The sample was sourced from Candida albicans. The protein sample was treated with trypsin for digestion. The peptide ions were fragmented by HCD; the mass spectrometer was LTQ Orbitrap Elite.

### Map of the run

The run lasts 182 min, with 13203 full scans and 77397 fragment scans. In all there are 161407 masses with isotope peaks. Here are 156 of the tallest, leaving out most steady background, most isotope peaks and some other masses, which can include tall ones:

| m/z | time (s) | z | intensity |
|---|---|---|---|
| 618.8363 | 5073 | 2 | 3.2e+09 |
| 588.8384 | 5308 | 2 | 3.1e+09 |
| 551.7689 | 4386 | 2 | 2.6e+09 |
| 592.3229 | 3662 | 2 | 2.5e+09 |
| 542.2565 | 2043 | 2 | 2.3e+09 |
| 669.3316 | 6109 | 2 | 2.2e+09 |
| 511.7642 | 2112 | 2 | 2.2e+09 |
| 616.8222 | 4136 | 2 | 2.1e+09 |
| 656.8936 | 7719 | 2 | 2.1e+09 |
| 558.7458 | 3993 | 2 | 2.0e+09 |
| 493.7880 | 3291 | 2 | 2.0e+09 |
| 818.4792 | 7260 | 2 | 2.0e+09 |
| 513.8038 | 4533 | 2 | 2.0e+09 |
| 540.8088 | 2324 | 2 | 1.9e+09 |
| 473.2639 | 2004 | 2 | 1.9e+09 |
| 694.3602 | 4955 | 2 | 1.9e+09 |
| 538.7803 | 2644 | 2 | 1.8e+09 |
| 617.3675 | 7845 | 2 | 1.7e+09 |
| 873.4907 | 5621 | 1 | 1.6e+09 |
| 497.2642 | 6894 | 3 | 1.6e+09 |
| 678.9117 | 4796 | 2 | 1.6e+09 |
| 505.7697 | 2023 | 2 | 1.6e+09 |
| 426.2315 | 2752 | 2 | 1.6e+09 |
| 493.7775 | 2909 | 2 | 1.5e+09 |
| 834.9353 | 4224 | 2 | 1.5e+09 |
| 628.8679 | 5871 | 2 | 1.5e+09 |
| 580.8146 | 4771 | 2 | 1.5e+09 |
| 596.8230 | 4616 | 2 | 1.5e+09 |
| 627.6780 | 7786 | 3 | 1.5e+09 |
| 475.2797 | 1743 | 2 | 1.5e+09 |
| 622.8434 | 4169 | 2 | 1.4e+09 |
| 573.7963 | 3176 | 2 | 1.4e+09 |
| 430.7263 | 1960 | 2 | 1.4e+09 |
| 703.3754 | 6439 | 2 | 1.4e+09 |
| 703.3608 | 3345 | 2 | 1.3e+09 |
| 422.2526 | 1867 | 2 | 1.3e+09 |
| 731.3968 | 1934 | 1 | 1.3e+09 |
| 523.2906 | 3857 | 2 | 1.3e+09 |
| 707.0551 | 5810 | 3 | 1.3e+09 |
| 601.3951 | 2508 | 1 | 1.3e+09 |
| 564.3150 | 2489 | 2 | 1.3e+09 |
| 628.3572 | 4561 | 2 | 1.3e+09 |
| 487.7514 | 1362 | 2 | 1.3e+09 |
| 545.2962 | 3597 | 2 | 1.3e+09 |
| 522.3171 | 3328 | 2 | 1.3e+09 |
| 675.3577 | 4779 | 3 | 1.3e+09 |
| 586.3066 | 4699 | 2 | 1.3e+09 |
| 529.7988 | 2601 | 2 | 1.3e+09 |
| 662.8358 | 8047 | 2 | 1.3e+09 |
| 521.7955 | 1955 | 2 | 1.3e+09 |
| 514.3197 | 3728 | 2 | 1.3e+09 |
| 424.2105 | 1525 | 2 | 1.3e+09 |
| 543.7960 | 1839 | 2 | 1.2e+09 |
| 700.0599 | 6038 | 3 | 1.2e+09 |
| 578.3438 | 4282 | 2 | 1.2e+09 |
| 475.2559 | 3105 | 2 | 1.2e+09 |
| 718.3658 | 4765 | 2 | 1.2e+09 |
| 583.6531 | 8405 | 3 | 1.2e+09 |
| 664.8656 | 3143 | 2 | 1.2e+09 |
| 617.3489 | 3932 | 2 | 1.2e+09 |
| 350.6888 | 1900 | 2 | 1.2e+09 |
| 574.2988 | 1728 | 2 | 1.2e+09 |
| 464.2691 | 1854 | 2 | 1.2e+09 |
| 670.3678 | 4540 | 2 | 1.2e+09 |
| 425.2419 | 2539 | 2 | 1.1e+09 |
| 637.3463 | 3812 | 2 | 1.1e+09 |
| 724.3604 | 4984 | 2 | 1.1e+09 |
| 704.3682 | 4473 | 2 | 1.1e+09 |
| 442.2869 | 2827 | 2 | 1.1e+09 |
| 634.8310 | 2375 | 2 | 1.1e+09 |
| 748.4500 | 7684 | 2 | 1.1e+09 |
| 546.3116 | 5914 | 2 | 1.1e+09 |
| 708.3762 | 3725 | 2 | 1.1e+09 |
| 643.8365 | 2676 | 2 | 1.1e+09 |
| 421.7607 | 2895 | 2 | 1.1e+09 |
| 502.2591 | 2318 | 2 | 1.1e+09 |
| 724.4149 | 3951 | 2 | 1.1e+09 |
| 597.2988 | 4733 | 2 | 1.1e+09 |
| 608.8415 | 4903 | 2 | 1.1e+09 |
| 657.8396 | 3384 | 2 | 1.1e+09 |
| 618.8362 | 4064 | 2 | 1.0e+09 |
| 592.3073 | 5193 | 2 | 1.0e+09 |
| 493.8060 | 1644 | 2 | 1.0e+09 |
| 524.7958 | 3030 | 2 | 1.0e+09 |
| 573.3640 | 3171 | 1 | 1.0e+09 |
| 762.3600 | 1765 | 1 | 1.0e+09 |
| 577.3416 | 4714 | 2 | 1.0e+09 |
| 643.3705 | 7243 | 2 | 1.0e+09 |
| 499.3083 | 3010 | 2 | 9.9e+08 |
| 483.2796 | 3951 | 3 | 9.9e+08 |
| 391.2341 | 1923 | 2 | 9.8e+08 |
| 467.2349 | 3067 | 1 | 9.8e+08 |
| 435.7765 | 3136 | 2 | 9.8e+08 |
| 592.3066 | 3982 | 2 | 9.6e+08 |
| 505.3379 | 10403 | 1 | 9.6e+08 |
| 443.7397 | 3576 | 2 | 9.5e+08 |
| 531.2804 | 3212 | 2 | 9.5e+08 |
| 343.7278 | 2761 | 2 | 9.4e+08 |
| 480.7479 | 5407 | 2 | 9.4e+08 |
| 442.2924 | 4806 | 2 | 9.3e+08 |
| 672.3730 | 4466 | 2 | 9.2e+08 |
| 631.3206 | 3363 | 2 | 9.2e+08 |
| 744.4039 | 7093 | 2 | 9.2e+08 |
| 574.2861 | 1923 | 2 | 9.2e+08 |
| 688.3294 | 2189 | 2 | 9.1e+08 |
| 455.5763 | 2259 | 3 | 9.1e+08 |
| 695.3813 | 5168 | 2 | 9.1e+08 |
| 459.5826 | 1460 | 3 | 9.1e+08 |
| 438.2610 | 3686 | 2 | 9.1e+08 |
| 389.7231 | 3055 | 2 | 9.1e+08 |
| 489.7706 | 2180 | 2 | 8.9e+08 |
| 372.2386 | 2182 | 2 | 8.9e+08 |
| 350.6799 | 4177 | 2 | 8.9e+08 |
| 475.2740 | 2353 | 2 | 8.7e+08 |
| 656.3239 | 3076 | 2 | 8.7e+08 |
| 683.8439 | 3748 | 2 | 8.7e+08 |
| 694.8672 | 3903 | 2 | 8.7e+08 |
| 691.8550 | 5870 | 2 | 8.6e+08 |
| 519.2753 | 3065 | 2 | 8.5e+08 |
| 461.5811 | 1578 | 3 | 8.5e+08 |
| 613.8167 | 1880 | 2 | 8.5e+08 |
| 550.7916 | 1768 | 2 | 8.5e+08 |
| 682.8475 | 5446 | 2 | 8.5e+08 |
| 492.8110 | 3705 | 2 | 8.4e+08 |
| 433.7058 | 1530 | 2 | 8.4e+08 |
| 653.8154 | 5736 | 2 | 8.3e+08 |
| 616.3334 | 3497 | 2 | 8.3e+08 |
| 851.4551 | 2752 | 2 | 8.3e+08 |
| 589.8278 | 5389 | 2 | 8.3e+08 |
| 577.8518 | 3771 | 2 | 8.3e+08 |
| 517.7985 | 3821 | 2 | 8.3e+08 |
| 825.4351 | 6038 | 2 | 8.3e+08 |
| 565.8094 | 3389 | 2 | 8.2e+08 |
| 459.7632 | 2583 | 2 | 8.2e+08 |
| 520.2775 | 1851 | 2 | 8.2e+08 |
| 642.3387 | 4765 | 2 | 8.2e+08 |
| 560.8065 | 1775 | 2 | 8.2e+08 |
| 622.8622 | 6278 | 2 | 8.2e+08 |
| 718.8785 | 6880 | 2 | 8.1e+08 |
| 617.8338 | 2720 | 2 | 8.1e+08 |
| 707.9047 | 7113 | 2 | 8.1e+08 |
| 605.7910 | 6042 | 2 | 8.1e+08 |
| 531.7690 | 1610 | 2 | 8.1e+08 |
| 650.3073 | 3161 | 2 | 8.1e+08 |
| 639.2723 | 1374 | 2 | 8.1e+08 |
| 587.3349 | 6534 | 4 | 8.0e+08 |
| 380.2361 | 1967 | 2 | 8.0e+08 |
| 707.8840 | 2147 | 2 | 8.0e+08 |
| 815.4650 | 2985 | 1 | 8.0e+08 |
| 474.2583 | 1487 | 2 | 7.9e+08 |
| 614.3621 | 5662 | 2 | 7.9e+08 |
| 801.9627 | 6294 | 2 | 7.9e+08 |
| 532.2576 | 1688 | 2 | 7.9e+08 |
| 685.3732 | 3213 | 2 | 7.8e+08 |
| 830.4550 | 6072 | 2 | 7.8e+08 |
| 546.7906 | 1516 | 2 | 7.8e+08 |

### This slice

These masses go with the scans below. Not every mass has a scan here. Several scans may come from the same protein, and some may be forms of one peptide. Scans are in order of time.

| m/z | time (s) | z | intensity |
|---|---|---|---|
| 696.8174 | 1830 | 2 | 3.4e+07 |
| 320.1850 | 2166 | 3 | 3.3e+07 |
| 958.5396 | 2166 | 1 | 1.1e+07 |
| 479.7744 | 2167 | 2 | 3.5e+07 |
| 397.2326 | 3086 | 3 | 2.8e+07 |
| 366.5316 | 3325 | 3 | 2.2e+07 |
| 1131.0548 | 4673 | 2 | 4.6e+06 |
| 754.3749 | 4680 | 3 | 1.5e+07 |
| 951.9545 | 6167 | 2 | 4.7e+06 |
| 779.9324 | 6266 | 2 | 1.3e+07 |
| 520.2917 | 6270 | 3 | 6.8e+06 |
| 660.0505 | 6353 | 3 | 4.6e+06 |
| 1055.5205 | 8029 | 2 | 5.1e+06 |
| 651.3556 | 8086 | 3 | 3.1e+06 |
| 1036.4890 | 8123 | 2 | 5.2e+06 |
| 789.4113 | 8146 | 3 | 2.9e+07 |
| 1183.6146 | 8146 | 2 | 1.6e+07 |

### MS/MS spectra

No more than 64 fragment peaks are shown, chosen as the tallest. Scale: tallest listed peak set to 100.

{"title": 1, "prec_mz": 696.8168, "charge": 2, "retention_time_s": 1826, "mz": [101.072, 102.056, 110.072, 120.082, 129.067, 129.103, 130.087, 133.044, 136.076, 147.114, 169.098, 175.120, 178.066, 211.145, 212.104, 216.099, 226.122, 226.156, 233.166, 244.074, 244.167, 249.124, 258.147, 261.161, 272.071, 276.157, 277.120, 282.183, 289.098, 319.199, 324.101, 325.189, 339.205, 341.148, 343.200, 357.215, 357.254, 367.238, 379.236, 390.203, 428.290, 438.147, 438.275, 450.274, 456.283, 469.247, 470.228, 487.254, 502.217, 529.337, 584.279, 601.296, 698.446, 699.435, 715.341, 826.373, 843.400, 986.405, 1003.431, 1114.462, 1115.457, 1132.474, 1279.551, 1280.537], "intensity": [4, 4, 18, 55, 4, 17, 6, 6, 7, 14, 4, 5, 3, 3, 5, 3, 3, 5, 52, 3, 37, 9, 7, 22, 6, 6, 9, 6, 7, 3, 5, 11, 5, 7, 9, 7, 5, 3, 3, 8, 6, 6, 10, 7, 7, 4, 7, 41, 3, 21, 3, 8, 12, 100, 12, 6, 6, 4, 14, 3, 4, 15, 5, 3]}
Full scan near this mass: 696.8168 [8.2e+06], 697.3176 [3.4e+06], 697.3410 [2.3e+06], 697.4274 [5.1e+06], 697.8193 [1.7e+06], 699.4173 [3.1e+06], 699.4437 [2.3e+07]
Peak identities:
m/z 120.08: Imm-F
m/z 233.17: a2
m/z 487.25: y4
m/z 261.16: b2
m/z 129.10: y1-H2O
m/z 1132.47: y9
m/z 1003.43: b8
m/z 147.11: y1
m/z 715.34: y6
m/z 277.12: internal FE
m/z 249.12: internal FE-CO
m/z 390.20: b3
m/z 601.30: y5
m/z 258.15: y2-H2O
m/z 470.23: y4-NH3
m/z 341.15: internal PNE
m/z 289.10: internal C[Carbamidomethyl]Q
m/z 130.09: y1-NH3
m/z 843.40: y7
m/z 826.37: y7-NH3
m/z 276.16: y2
m/z 133.04: Imm-C(cam)
m/z 212.10: internal NP
m/z 1279.55: y10
m/z 1115.46: y9-NH3
m/z 986.41: b8-NH3
m/z 469.25: y4-H2O
m/z 101.07: Imm-Q
m/z 102.06: Imm-E
m/z 1114.46: y9-H2O
m/z 502.22: y8++
Ranked matches:
  IFEC[Carbamidomethyl]QNNPNEK, near certain
From: Importin subunit alpha (CAALFM_C500150CA, A0A1D8PMU8)

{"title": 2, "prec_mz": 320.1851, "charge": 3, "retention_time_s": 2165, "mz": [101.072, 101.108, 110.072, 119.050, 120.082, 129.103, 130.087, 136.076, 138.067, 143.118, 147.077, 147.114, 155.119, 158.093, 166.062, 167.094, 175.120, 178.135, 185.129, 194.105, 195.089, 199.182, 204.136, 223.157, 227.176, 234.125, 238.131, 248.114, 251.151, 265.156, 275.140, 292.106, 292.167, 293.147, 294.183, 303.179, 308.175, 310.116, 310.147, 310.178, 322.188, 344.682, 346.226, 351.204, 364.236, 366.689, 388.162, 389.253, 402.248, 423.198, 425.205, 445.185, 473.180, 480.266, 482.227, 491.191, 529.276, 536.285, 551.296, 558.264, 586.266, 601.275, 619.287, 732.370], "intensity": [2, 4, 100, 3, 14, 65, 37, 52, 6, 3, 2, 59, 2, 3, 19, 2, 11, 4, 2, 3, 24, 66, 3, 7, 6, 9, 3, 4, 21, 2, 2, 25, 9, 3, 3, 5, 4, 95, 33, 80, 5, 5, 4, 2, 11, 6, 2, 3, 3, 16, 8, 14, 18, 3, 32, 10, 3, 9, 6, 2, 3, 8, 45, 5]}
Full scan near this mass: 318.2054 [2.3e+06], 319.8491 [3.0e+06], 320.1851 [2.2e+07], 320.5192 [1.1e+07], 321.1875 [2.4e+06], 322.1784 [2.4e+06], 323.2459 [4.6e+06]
Peak identities:
m/z 110.07: Imm-H
m/z 310.12: internal HGD
m/z 310.18: y2
m/z 199.18: a2
m/z 129.10: y1-H2O
m/z 147.11: y1
m/z 136.08: Imm-Y
m/z 619.29: y5
m/z 130.09: y1-NH3
m/z 310.15: y5++
m/z 482.23: y4
m/z 195.09: internal HG
m/z 251.15: internal IH
m/z 473.18: internal HGDY
m/z 423.20: internal IHGD
m/z 364.24: internal LIH
m/z 292.17: y2-H2O
m/z 425.21: y3
m/z 601.28: y5-H2O
m/z 223.16: internal IH-CO
m/z 366.69: y6++
m/z 227.18: b2
m/z 732.37: y6
m/z 308.18: internal IHG
m/z 101.11: Imm-K
m/z 167.09: internal HG-CO
m/z 147.08: y2-NH3++
Ranked matches:
  LLIHGDYK, near certain
From: Importin subunit alpha (CAALFM_C500150CA, A0A1D8PMU8)

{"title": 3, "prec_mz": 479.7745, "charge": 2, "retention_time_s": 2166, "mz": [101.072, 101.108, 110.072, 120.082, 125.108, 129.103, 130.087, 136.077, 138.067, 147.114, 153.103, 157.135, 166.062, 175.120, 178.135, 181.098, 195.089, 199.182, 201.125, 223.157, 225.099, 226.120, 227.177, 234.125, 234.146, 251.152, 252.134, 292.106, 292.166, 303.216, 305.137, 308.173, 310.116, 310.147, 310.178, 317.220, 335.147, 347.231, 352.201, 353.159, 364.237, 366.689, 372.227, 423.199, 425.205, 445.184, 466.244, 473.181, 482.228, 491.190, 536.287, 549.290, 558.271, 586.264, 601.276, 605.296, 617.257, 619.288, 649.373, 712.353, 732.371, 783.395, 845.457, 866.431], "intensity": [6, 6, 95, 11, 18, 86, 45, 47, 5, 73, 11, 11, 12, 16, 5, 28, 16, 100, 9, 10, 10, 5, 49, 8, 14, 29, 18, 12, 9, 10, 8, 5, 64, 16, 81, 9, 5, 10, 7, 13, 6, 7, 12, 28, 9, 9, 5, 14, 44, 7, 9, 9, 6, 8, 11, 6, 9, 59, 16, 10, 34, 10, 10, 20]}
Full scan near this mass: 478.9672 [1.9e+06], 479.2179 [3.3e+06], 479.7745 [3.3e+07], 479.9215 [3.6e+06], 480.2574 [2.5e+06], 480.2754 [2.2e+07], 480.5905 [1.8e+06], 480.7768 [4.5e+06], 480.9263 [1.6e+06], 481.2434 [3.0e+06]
The same neutral mass as scan 2, in a different charge state and at about the same time. The peaks in common include that scan's y1, y2, y3, y4, y5, y5++, y6 and y6++.
Peak identities:
m/z 199.18: a2
m/z 110.07: Imm-H
m/z 129.10: y1-H2O
m/z 310.18: y2
m/z 147.11: y1
m/z 310.12: internal HGD
m/z 619.29: y5
m/z 227.18: b2
m/z 136.08: Imm-Y
m/z 130.09: y1-NH3
m/z 482.23: y4
m/z 732.37: y6
m/z 251.15: internal IH
m/z 423.20: internal IHGD
m/z 310.15: y5++
m/z 195.09: internal HG
m/z 649.37: b6
m/z 473.18: internal HGDY
m/z 601.28: y5-H2O
m/z 845.46: y7
m/z 223.16: internal IH-CO
m/z 425.21: y3
m/z 292.17: y2-H2O
m/z 366.69: y6++
m/z 101.11: Imm-K
m/z 364.24: internal LIH
m/z 308.17: internal IHG
Ranked matches:
  LLIHGDYK, near certain
From: Importin subunit alpha (CAALFM_C500150CA, A0A1D8PMU8)

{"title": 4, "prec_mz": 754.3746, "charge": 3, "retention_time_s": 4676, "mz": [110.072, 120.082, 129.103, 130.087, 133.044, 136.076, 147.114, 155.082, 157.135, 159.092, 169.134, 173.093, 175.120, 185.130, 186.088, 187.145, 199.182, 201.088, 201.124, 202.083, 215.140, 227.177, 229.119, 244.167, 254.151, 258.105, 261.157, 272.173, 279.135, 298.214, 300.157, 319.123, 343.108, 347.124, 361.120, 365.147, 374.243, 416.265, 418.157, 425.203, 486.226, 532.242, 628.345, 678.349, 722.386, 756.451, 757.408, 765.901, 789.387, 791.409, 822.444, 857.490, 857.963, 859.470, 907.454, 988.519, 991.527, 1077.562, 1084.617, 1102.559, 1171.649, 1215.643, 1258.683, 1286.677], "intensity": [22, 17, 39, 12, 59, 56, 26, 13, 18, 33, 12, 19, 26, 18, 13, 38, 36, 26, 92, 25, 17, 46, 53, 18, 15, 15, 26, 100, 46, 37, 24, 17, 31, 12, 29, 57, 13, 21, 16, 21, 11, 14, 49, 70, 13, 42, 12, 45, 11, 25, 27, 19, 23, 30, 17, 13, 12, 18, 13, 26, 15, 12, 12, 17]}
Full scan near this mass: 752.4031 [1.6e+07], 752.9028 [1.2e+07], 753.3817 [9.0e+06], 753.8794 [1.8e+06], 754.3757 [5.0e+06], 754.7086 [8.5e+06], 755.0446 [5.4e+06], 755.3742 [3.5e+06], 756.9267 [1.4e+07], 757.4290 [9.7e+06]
Peak identities:
m/z 133.04: Imm-C(cam)
m/z 628.35: y5
m/z 765.90: y15++
m/z 159.09: Imm-W
m/z 343.11: b3-H2O
m/z 361.12: b3
m/z 822.44: y16++
m/z 175.12: y1
m/z 201.09: b2
m/z 202.08: internal SGG
m/z 857.96: y17++
m/z 416.27: y3
m/z 857.49: y7
m/z 173.09: a2
m/z 418.16: internal AC[Carbamidomethyl]W
m/z 1171.65: y11
m/z 1084.62: y10
m/z 722.39: y14++
m/z 1258.68: y12
Ranked matches:
  EAC[Carbamidomethyl]WAISNASSGGLTKPDQIR, near certain
From: Importin subunit alpha (CAALFM_C500150CA, A0A1D8PMU8)

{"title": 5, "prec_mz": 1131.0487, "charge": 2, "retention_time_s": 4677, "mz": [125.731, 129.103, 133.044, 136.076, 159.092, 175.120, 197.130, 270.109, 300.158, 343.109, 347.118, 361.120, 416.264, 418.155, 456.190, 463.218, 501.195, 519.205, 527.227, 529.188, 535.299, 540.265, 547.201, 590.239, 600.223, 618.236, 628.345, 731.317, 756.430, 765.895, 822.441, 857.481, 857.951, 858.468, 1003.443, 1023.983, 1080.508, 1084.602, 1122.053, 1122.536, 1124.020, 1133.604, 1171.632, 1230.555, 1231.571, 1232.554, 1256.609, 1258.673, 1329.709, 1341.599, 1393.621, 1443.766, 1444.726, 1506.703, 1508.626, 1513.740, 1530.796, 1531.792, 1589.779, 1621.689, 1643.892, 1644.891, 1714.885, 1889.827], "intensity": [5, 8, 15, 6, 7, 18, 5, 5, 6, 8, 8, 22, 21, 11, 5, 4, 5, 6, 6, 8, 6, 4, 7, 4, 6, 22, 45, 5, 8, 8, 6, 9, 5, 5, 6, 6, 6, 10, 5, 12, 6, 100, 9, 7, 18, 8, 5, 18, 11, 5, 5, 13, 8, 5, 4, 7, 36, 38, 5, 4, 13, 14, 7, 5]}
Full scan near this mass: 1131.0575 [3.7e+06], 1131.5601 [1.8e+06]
Same neutral mass as scan 4, at another charge and at about the same time. Shared peaks include that scan's y5, y7, y10, y11, y12, y15++, y16++ and y17++.
Peak identities:
m/z 628.35: y5
m/z 1531.79: y15 isotope
m/z 1530.80: y15
m/z 618.24: b5
m/z 361.12: b3
m/z 416.26: y3
m/z 175.12: y1
m/z 1258.67: y12
m/z 133.04: Imm-C(cam)
m/z 1644.89: y16 isotope
m/z 1643.89: y16
m/z 1443.77: y14
m/z 1122.54: p-NH3++
m/z 418.16: internal AC[Carbamidomethyl]W
m/z 1329.71: y13
m/z 1084.60: y10
m/z 857.48: y7
m/z 1171.63: y11
m/z 343.11: b3-H2O
m/z 765.90: y15++
m/z 529.19: b4-H2O
m/z 756.43: y6
m/z 347.12: internal C[Carbamidomethyl]W
m/z 1513.74: y15-NH3
m/z 1714.89: y17
m/z 547.20: b4
m/z 159.09: Imm-W
m/z 1003.44: b9
m/z 519.21: a4
m/z 600.22: b5-H2O
m/z 822.44: y16++
m/z 731.32: b6
m/z 1122.05: p-H2O++
m/z 857.95: y17++
m/z 590.24: a5
Ranked matches:
  EAC[Carbamidomethyl]WAISNASSGGLTKPDQIR, very likely
From: Importin subunit alpha (CAALFM_C500150CA, A0A1D8PMU8)

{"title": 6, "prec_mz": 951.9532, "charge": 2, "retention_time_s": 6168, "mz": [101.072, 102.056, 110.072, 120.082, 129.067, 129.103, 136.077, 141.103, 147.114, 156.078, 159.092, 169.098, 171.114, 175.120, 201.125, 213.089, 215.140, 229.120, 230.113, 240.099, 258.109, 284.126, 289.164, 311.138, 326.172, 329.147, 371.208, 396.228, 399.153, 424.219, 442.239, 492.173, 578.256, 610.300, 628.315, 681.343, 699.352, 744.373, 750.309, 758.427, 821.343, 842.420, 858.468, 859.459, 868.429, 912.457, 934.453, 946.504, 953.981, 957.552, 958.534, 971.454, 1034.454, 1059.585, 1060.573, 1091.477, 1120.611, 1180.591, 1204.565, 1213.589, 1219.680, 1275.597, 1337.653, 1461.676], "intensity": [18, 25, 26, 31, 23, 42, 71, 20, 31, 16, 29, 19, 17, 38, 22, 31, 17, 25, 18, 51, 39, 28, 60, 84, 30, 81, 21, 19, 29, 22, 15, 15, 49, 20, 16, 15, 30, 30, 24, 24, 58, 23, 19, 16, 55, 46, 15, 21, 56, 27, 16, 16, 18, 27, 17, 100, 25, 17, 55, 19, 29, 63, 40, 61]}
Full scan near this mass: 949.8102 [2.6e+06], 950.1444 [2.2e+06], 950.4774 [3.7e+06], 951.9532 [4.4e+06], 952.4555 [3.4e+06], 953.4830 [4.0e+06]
Peak identities:
m/z 1091.48: y11
m/z 311.14: b3-H2O
m/z 329.15: b3
m/z 1275.60: y13
m/z 1461.68: y14
m/z 289.16: y2
m/z 821.34: y8
m/z 1204.57: y12
m/z 240.10: b2-H2O
m/z 578.26: y5
m/z 258.11: b2
m/z 175.12: y1
m/z 699.35: b6
m/z 159.09: Imm-W
m/z 102.06: a1
m/z 750.31: y7
m/z 129.07: internal AG
m/z 424.22: b4-H2O
m/z 371.21: internal AIW
m/z 610.30: b5-H2O
m/z 230.11: a2
m/z 101.07: Imm-Q
m/z 1034.45: y10
m/z 171.11: internal LG
m/z 628.32: b5
m/z 681.34: b6-H2O
Ranked matches:
  EQAIWALGNVAGDSSDNR, near certain
From: Importin subunit alpha (CAALFM_C500150CA, A0A1D8PMU8)

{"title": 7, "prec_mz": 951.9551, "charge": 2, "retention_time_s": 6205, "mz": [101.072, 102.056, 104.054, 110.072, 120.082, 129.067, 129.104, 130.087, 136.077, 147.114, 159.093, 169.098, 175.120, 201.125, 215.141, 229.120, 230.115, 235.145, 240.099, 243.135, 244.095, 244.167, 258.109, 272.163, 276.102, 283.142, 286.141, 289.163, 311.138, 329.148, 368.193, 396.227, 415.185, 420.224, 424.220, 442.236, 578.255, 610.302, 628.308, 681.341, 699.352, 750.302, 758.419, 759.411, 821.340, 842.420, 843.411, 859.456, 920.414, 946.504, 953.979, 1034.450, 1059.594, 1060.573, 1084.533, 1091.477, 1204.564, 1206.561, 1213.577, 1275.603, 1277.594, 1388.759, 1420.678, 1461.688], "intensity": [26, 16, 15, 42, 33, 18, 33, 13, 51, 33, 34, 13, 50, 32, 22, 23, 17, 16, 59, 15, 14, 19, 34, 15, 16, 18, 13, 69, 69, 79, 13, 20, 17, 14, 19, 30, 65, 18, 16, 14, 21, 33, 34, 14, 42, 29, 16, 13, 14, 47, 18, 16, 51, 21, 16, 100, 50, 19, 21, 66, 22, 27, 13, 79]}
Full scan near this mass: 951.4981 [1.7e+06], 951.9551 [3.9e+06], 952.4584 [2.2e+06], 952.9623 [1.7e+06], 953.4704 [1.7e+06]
Same precursor as scan 6. The peaks in common include that scan's y5, y7, y8, y10, y11, y12, y13 and y14.
Peak identities:
m/z 1091.48: y11
m/z 329.15: b3
m/z 1461.69: y14
m/z 289.16: y2
m/z 311.14: b3-H2O
m/z 1275.60: y13
m/z 578.26: y5
m/z 240.10: b2-H2O
m/z 1204.56: y12
m/z 175.12: y1
m/z 821.34: y8
m/z 159.09: Imm-W
m/z 258.11: b2
m/z 750.30: y7
m/z 442.24: b4
m/z 101.07: Imm-Q
m/z 699.35: b6
m/z 424.22: b4-H2O
m/z 610.30: b5-H2O
m/z 129.07: internal AG
m/z 230.12: a2
m/z 1034.45: y10
m/z 102.06: a1
m/z 628.31: b5
m/z 244.10: internal AGD
m/z 681.34: b6-H2O
m/z 920.41: y9
Ranked matches:
  EQAIWALGNVAGDSSDNR, near certain
From: Importin subunit alpha (CAALFM_C500150CA, A0A1D8PMU8)

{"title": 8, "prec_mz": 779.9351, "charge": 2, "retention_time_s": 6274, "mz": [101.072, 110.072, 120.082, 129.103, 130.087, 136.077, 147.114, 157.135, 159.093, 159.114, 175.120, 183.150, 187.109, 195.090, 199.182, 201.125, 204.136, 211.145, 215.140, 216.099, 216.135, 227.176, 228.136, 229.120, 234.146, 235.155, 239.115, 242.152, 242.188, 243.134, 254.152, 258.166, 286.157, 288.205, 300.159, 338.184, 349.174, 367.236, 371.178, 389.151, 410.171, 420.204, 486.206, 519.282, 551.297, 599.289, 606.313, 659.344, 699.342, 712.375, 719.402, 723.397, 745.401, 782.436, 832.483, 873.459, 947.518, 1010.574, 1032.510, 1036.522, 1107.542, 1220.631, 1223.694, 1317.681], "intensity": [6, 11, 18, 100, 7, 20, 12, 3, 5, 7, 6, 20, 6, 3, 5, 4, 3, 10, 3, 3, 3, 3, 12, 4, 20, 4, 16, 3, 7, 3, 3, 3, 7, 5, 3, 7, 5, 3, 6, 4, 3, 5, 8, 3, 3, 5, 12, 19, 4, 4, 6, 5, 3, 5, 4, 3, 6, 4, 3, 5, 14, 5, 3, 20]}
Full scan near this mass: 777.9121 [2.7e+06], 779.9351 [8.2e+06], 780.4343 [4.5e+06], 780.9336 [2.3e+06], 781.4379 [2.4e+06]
Peak identities:
m/z 129.10: y1-H2O
m/z 1317.68: y12
m/z 234.15: y2
m/z 659.34: y12++
m/z 1107.54: y10
m/z 147.11: y1
m/z 606.31: y6
m/z 486.21: internal PLC[Carbamidomethyl]D
m/z 242.19: b2
m/z 130.09: y1-NH3
m/z 719.40: y7
m/z 947.52: y9
m/z 371.18: internal PLC[Carbamidomethyl]
m/z 599.29: internal PLC[Carbamidomethyl]DL
m/z 723.40: y13++
m/z 1220.63: y11
m/z 349.17: y3
m/z 389.15: internal LC[Carbamidomethyl]D
m/z 712.38: internal PLC[Carbamidomethyl]DLL
m/z 832.48: y8
m/z 216.14: y2-H2O
m/z 519.28: y5
Ranked matches:
  IKPLC[Carbamidomethyl]DLLSVADSK, near certain
From: Importin subunit alpha (CAALFM_C500150CA, A0A1D8PMU8)

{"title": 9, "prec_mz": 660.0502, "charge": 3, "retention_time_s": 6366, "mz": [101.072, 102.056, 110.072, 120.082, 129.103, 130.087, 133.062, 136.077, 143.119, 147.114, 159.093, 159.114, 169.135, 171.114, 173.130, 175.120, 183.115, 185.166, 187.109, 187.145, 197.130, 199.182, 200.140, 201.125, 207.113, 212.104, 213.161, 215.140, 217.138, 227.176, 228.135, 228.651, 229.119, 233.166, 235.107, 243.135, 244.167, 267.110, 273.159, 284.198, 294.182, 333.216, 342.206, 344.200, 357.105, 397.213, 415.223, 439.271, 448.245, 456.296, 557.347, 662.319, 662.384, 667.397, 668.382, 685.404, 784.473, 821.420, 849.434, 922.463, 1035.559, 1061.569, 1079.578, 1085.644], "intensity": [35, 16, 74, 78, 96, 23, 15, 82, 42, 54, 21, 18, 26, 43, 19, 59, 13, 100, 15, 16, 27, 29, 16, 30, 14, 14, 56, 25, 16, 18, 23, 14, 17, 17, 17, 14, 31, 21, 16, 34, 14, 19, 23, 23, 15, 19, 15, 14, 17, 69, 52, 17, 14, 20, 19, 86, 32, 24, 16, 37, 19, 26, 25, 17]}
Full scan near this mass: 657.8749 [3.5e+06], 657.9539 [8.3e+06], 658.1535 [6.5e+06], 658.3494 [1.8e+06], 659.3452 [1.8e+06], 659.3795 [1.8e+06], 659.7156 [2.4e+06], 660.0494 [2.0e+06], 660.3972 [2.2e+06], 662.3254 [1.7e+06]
Peak identities:
m/z 185.17: a2
m/z 685.40: y6
m/z 110.07: Imm-H
m/z 456.30: y4
m/z 175.12: y1
m/z 213.16: b2
m/z 557.35: y5
m/z 101.07: Imm-Q
m/z 284.20: internal LLG
m/z 784.47: y7
m/z 1061.57: b10-H2O
m/z 1079.58: b10
m/z 342.21: b3
m/z 667.40: y6-H2O
m/z 668.38: y6-NH3
m/z 1085.64: y10
m/z 102.06: Imm-E
m/z 439.27: y4-NH3
m/z 228.65: y4++
Ranked matches:
  LVELLGHESTLVQTPALR via the M+2 peak, near certain
From: Importin subunit alpha (CAALFM_C500150CA, A0A1D8PMU8)

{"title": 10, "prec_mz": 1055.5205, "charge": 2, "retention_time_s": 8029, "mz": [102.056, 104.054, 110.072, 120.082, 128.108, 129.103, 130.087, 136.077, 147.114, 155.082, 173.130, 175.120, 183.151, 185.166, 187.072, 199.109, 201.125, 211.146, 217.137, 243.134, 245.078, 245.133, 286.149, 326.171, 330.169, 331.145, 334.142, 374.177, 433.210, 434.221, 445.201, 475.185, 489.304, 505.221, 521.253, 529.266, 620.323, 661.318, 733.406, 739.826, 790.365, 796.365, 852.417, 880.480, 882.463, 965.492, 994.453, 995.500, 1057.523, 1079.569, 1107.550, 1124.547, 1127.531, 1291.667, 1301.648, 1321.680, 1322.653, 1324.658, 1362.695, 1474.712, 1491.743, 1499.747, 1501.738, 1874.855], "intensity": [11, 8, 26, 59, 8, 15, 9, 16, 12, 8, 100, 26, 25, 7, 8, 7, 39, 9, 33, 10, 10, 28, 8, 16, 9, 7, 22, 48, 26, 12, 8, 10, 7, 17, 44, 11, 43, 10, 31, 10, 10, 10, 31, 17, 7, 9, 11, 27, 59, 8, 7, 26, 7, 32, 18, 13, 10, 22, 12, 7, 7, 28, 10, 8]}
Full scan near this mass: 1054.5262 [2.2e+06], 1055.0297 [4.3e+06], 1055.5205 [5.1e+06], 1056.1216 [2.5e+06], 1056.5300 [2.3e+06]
Peak identities:
m/z 120.08: Imm-F
m/z 374.18: b3
m/z 217.14: a2
m/z 1291.67: y12
m/z 245.13: b2
m/z 505.22: b4
m/z 129.10: y1-H2O
m/z 147.11: y1
m/z 1362.70: y13
m/z 102.06: Imm-E
m/z 475.19: internal PDFD
m/z 130.09: y1-NH3
m/z 104.05: Imm-M
m/z 1079.57: y10
m/z 1474.71: y14-NH3
m/z 1491.74: y14
m/z 489.30: y5
Ranked matches:
  MLEMIQ[Deamidated]APDFDSQLAATVK via the M+1 peak, likely
From: Importin subunit alpha (CAALFM_C500150CA, A0A1D8PMU8), if the peptide is right

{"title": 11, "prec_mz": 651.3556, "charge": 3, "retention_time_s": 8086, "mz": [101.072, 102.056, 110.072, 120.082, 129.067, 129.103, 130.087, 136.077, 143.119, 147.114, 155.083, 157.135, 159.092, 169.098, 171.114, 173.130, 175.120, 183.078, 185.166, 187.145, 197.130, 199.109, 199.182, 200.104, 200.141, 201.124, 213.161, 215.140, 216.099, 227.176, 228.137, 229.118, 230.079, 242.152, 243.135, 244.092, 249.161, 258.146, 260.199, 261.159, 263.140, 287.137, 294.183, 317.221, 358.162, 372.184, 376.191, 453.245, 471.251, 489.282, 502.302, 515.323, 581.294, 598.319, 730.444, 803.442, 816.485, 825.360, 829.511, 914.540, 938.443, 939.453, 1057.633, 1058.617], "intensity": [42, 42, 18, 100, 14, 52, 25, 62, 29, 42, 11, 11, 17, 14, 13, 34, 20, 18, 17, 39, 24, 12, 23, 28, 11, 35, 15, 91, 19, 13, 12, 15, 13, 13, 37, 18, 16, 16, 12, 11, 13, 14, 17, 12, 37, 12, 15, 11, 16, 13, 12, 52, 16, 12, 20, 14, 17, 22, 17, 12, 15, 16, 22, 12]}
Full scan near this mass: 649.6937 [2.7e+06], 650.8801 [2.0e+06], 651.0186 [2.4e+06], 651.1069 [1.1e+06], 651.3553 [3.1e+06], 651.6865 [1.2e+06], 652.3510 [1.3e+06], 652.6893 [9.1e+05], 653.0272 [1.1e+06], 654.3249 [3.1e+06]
Peak identities:
m/z 515.32: y5
m/z 129.10: y1-H2O
m/z 147.11: y1
m/z 101.07: Imm-Q
m/z 201.12: y4-NH3++
m/z 130.09: y1-NH3
m/z 825.36: b7
m/z 159.09: Imm-W
m/z 249.16: y5-H2O++
m/z 939.45: b8 isotope
m/z 938.44: b8
m/z 317.22: y3
m/z 914.54: y9
Ranked matches:
  SPQPDWNIVSQAIPTLGK via the M+1 peak, likely
From: Importin subunit alpha (CAALFM_C500150CA, A0A1D8PMU8), if the peptide is right

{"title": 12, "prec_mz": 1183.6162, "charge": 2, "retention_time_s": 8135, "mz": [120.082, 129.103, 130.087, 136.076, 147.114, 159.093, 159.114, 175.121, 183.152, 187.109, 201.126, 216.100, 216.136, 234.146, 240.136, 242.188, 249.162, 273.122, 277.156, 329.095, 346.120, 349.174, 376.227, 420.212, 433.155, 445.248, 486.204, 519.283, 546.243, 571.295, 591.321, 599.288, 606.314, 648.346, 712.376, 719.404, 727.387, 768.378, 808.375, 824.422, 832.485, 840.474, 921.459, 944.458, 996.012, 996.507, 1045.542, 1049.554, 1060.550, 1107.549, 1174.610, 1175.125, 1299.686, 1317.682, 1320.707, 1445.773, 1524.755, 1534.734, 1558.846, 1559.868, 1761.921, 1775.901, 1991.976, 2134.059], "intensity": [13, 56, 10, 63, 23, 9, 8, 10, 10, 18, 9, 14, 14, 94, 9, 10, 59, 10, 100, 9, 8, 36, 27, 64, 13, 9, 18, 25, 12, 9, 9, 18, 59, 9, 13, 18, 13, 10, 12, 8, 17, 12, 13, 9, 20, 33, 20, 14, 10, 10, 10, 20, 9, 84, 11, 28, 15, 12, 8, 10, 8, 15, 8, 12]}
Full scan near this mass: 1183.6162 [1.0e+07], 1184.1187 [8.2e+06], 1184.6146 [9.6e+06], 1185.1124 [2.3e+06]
Relative to scan 8, the neutral mass is about 807.36 Da heavier. The peaks in common include that scan's y2, y3, y5, y6, y7, y8, y10 and y12. Shifted by that mass: that scan's b2 to 1049.55 (b9 here).
Peak identities:
m/z 277.16: b2
m/z 234.15: y2
m/z 1317.68: y12
m/z 420.21: y4
m/z 136.08: Imm-Y
m/z 249.16: a2
m/z 606.31: y6
m/z 129.10: y1-H2O
m/z 349.17: y3
m/z 996.51: y18++ isotope
m/z 1445.77: y13
m/z 376.23: b3
m/z 519.28: y5
m/z 147.11: y1
m/z 1045.54: y19++
m/z 996.01: y18++
m/z 187.11: internal VS
m/z 486.20: internal PLC[Carbamidomethyl]D
m/z 599.29: internal PLC[Carbamidomethyl]DL
m/z 719.40: y7
m/z 832.49: y8
m/z 1775.90: y16
m/z 216.10: internal SQ
m/z 216.14: y2-H2O
m/z 1049.55: b9
m/z 921.46: b8
m/z 433.16: internal SQGC[Carbamidomethyl]
m/z 712.38: internal PLC[Carbamidomethyl]DLL
m/z 1534.73: b13
m/z 808.38: b7
m/z 273.12: internal SQG
m/z 1107.55: y10
m/z 1174.61: p-H2O++
m/z 242.19: internal IK
m/z 130.09: y1-NH3
m/z 1299.69: y12-H2O
m/z 445.25: b4-H2O
m/z 648.35: b6
m/z 201.13: internal LS
m/z 591.32: b5
m/z 824.42: b14++
m/z 1558.85: y14
m/z 159.11: internal VS-CO
m/z 346.12: internal QGC[Carbamidomethyl]
Ranked matches:
  YLVSQGC[Carbamidomethyl]IKPLC[Carbamidomethyl]DLLSVADSK, near certain
From: Importin subunit alpha (CAALFM_C500150CA, A0A1D8PMU8)

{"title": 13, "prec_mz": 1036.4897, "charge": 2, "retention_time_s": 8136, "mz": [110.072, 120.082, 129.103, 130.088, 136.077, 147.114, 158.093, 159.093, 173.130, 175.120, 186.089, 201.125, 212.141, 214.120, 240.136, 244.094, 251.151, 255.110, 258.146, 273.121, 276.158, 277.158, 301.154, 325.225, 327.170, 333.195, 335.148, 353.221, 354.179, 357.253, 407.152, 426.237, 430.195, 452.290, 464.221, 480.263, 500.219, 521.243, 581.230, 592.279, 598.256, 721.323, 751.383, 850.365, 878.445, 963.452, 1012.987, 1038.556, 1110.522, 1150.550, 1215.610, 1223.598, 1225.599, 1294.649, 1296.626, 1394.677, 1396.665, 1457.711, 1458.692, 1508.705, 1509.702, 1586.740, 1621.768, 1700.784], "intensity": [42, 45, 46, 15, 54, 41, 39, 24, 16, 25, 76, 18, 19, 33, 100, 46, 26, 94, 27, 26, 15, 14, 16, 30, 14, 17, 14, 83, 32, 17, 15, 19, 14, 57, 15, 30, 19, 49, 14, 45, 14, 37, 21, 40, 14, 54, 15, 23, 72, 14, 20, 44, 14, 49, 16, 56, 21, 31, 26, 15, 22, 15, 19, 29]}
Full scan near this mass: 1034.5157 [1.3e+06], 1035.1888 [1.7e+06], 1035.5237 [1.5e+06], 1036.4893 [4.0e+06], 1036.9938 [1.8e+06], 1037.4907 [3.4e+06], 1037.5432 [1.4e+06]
Peak identities:
m/z 255.11: b3-H2O
m/z 186.09: b2
m/z 1110.52: y10
m/z 963.45: y9
m/z 136.08: Imm-Y
m/z 1294.65: y12
m/z 521.24: y5
m/z 129.10: y1-H2O
m/z 244.09: internal NE
m/z 120.08: Imm-F
m/z 592.28: y6
m/z 1223.60: y11
m/z 147.11: y1
m/z 850.37: y8
m/z 158.09: a2
m/z 721.32: y7
m/z 214.12: internal VN
m/z 354.18: b4-H2O
m/z 1457.71: y13
m/z 1700.78: y15
m/z 258.15: y2-H2O
m/z 273.12: b3
m/z 301.15: internal SVN
m/z 1586.74: y14
m/z 464.22: y4
m/z 130.09: y1-NH3
m/z 276.16: y2
m/z 598.26: b6-NH3
m/z 430.20: internal SVNE
Ranked matches:
  NASVNEYALFIEEAGGMEK, near certain
From: Importin subunit alpha (CAALFM_C500150CA, A0A1D8PMU8)

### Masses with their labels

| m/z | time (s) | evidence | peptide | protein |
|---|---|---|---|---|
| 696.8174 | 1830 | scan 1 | IFEC[Carbamidomethyl]QNNPNEK | Importin subunit alpha (A0A1D8PMU8) |
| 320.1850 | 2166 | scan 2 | LLIHGDYK | Importin subunit alpha (A0A1D8PMU8) |
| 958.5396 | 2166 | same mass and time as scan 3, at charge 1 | LLIHGDYK | Importin subunit alpha (A0A1D8PMU8) |
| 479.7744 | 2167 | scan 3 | LLIHGDYK | Importin subunit alpha (A0A1D8PMU8) |
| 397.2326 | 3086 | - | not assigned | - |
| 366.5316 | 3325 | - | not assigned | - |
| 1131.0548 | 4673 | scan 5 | EAC[Carbamidomethyl]WAISNASSGGLTKPDQIR | Importin subunit alpha (A0A1D8PMU8) |
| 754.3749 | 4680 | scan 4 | EAC[Carbamidomethyl]WAISNASSGGLTKPDQIR | Importin subunit alpha (A0A1D8PMU8) |
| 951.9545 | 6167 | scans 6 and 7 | EQAIWALGNVAGDSSDNR | Importin subunit alpha (A0A1D8PMU8) |
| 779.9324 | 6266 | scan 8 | IKPLC[Carbamidomethyl]DLLSVADSK | Importin subunit alpha (A0A1D8PMU8) |
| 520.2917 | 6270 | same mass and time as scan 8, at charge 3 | IKPLC[Carbamidomethyl]DLLSVADSK | Importin subunit alpha (A0A1D8PMU8) |
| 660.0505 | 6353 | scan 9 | LVELLGHESTLVQTPALR via the M+2 peak | Importin subunit alpha (A0A1D8PMU8) |
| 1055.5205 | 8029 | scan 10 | MLEMIQ[Deamidated]APDFDSQLAATVK via the M+1 peak (uncertain) | Importin subunit alpha (A0A1D8PMU8), if the peptide is right |
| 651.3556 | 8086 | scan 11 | SPQPDWNIVSQAIPTLGK via the M+1 peak (uncertain) | Importin subunit alpha (A0A1D8PMU8), if the peptide is right |
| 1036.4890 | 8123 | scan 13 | NASVNEYALFIEEAGGMEK | Importin subunit alpha (A0A1D8PMU8) |
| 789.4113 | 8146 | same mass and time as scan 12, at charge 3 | YLVSQGC[Carbamidomethyl]IKPLC[Carbamidomethyl]DLLSVADSK | Importin subunit alpha (A0A1D8PMU8) |
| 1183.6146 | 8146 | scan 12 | YLVSQGC[Carbamidomethyl]IKPLC[Carbamidomethyl]DLLSVADSK | Importin subunit alpha (A0A1D8PMU8) |

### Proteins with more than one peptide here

- Scans 1, 2, 3, 4, 5, 6, 7, 8, 9, 12 and 13: 8 peptides of Importin subunit alpha (CAALFM_C500150CA, A0A1D8PMU8). These scans cover residues 189-206, 302-319, 389-396, 400-441 and 465-494 of its 543 residues. Scans 10 and 11 may belong here too.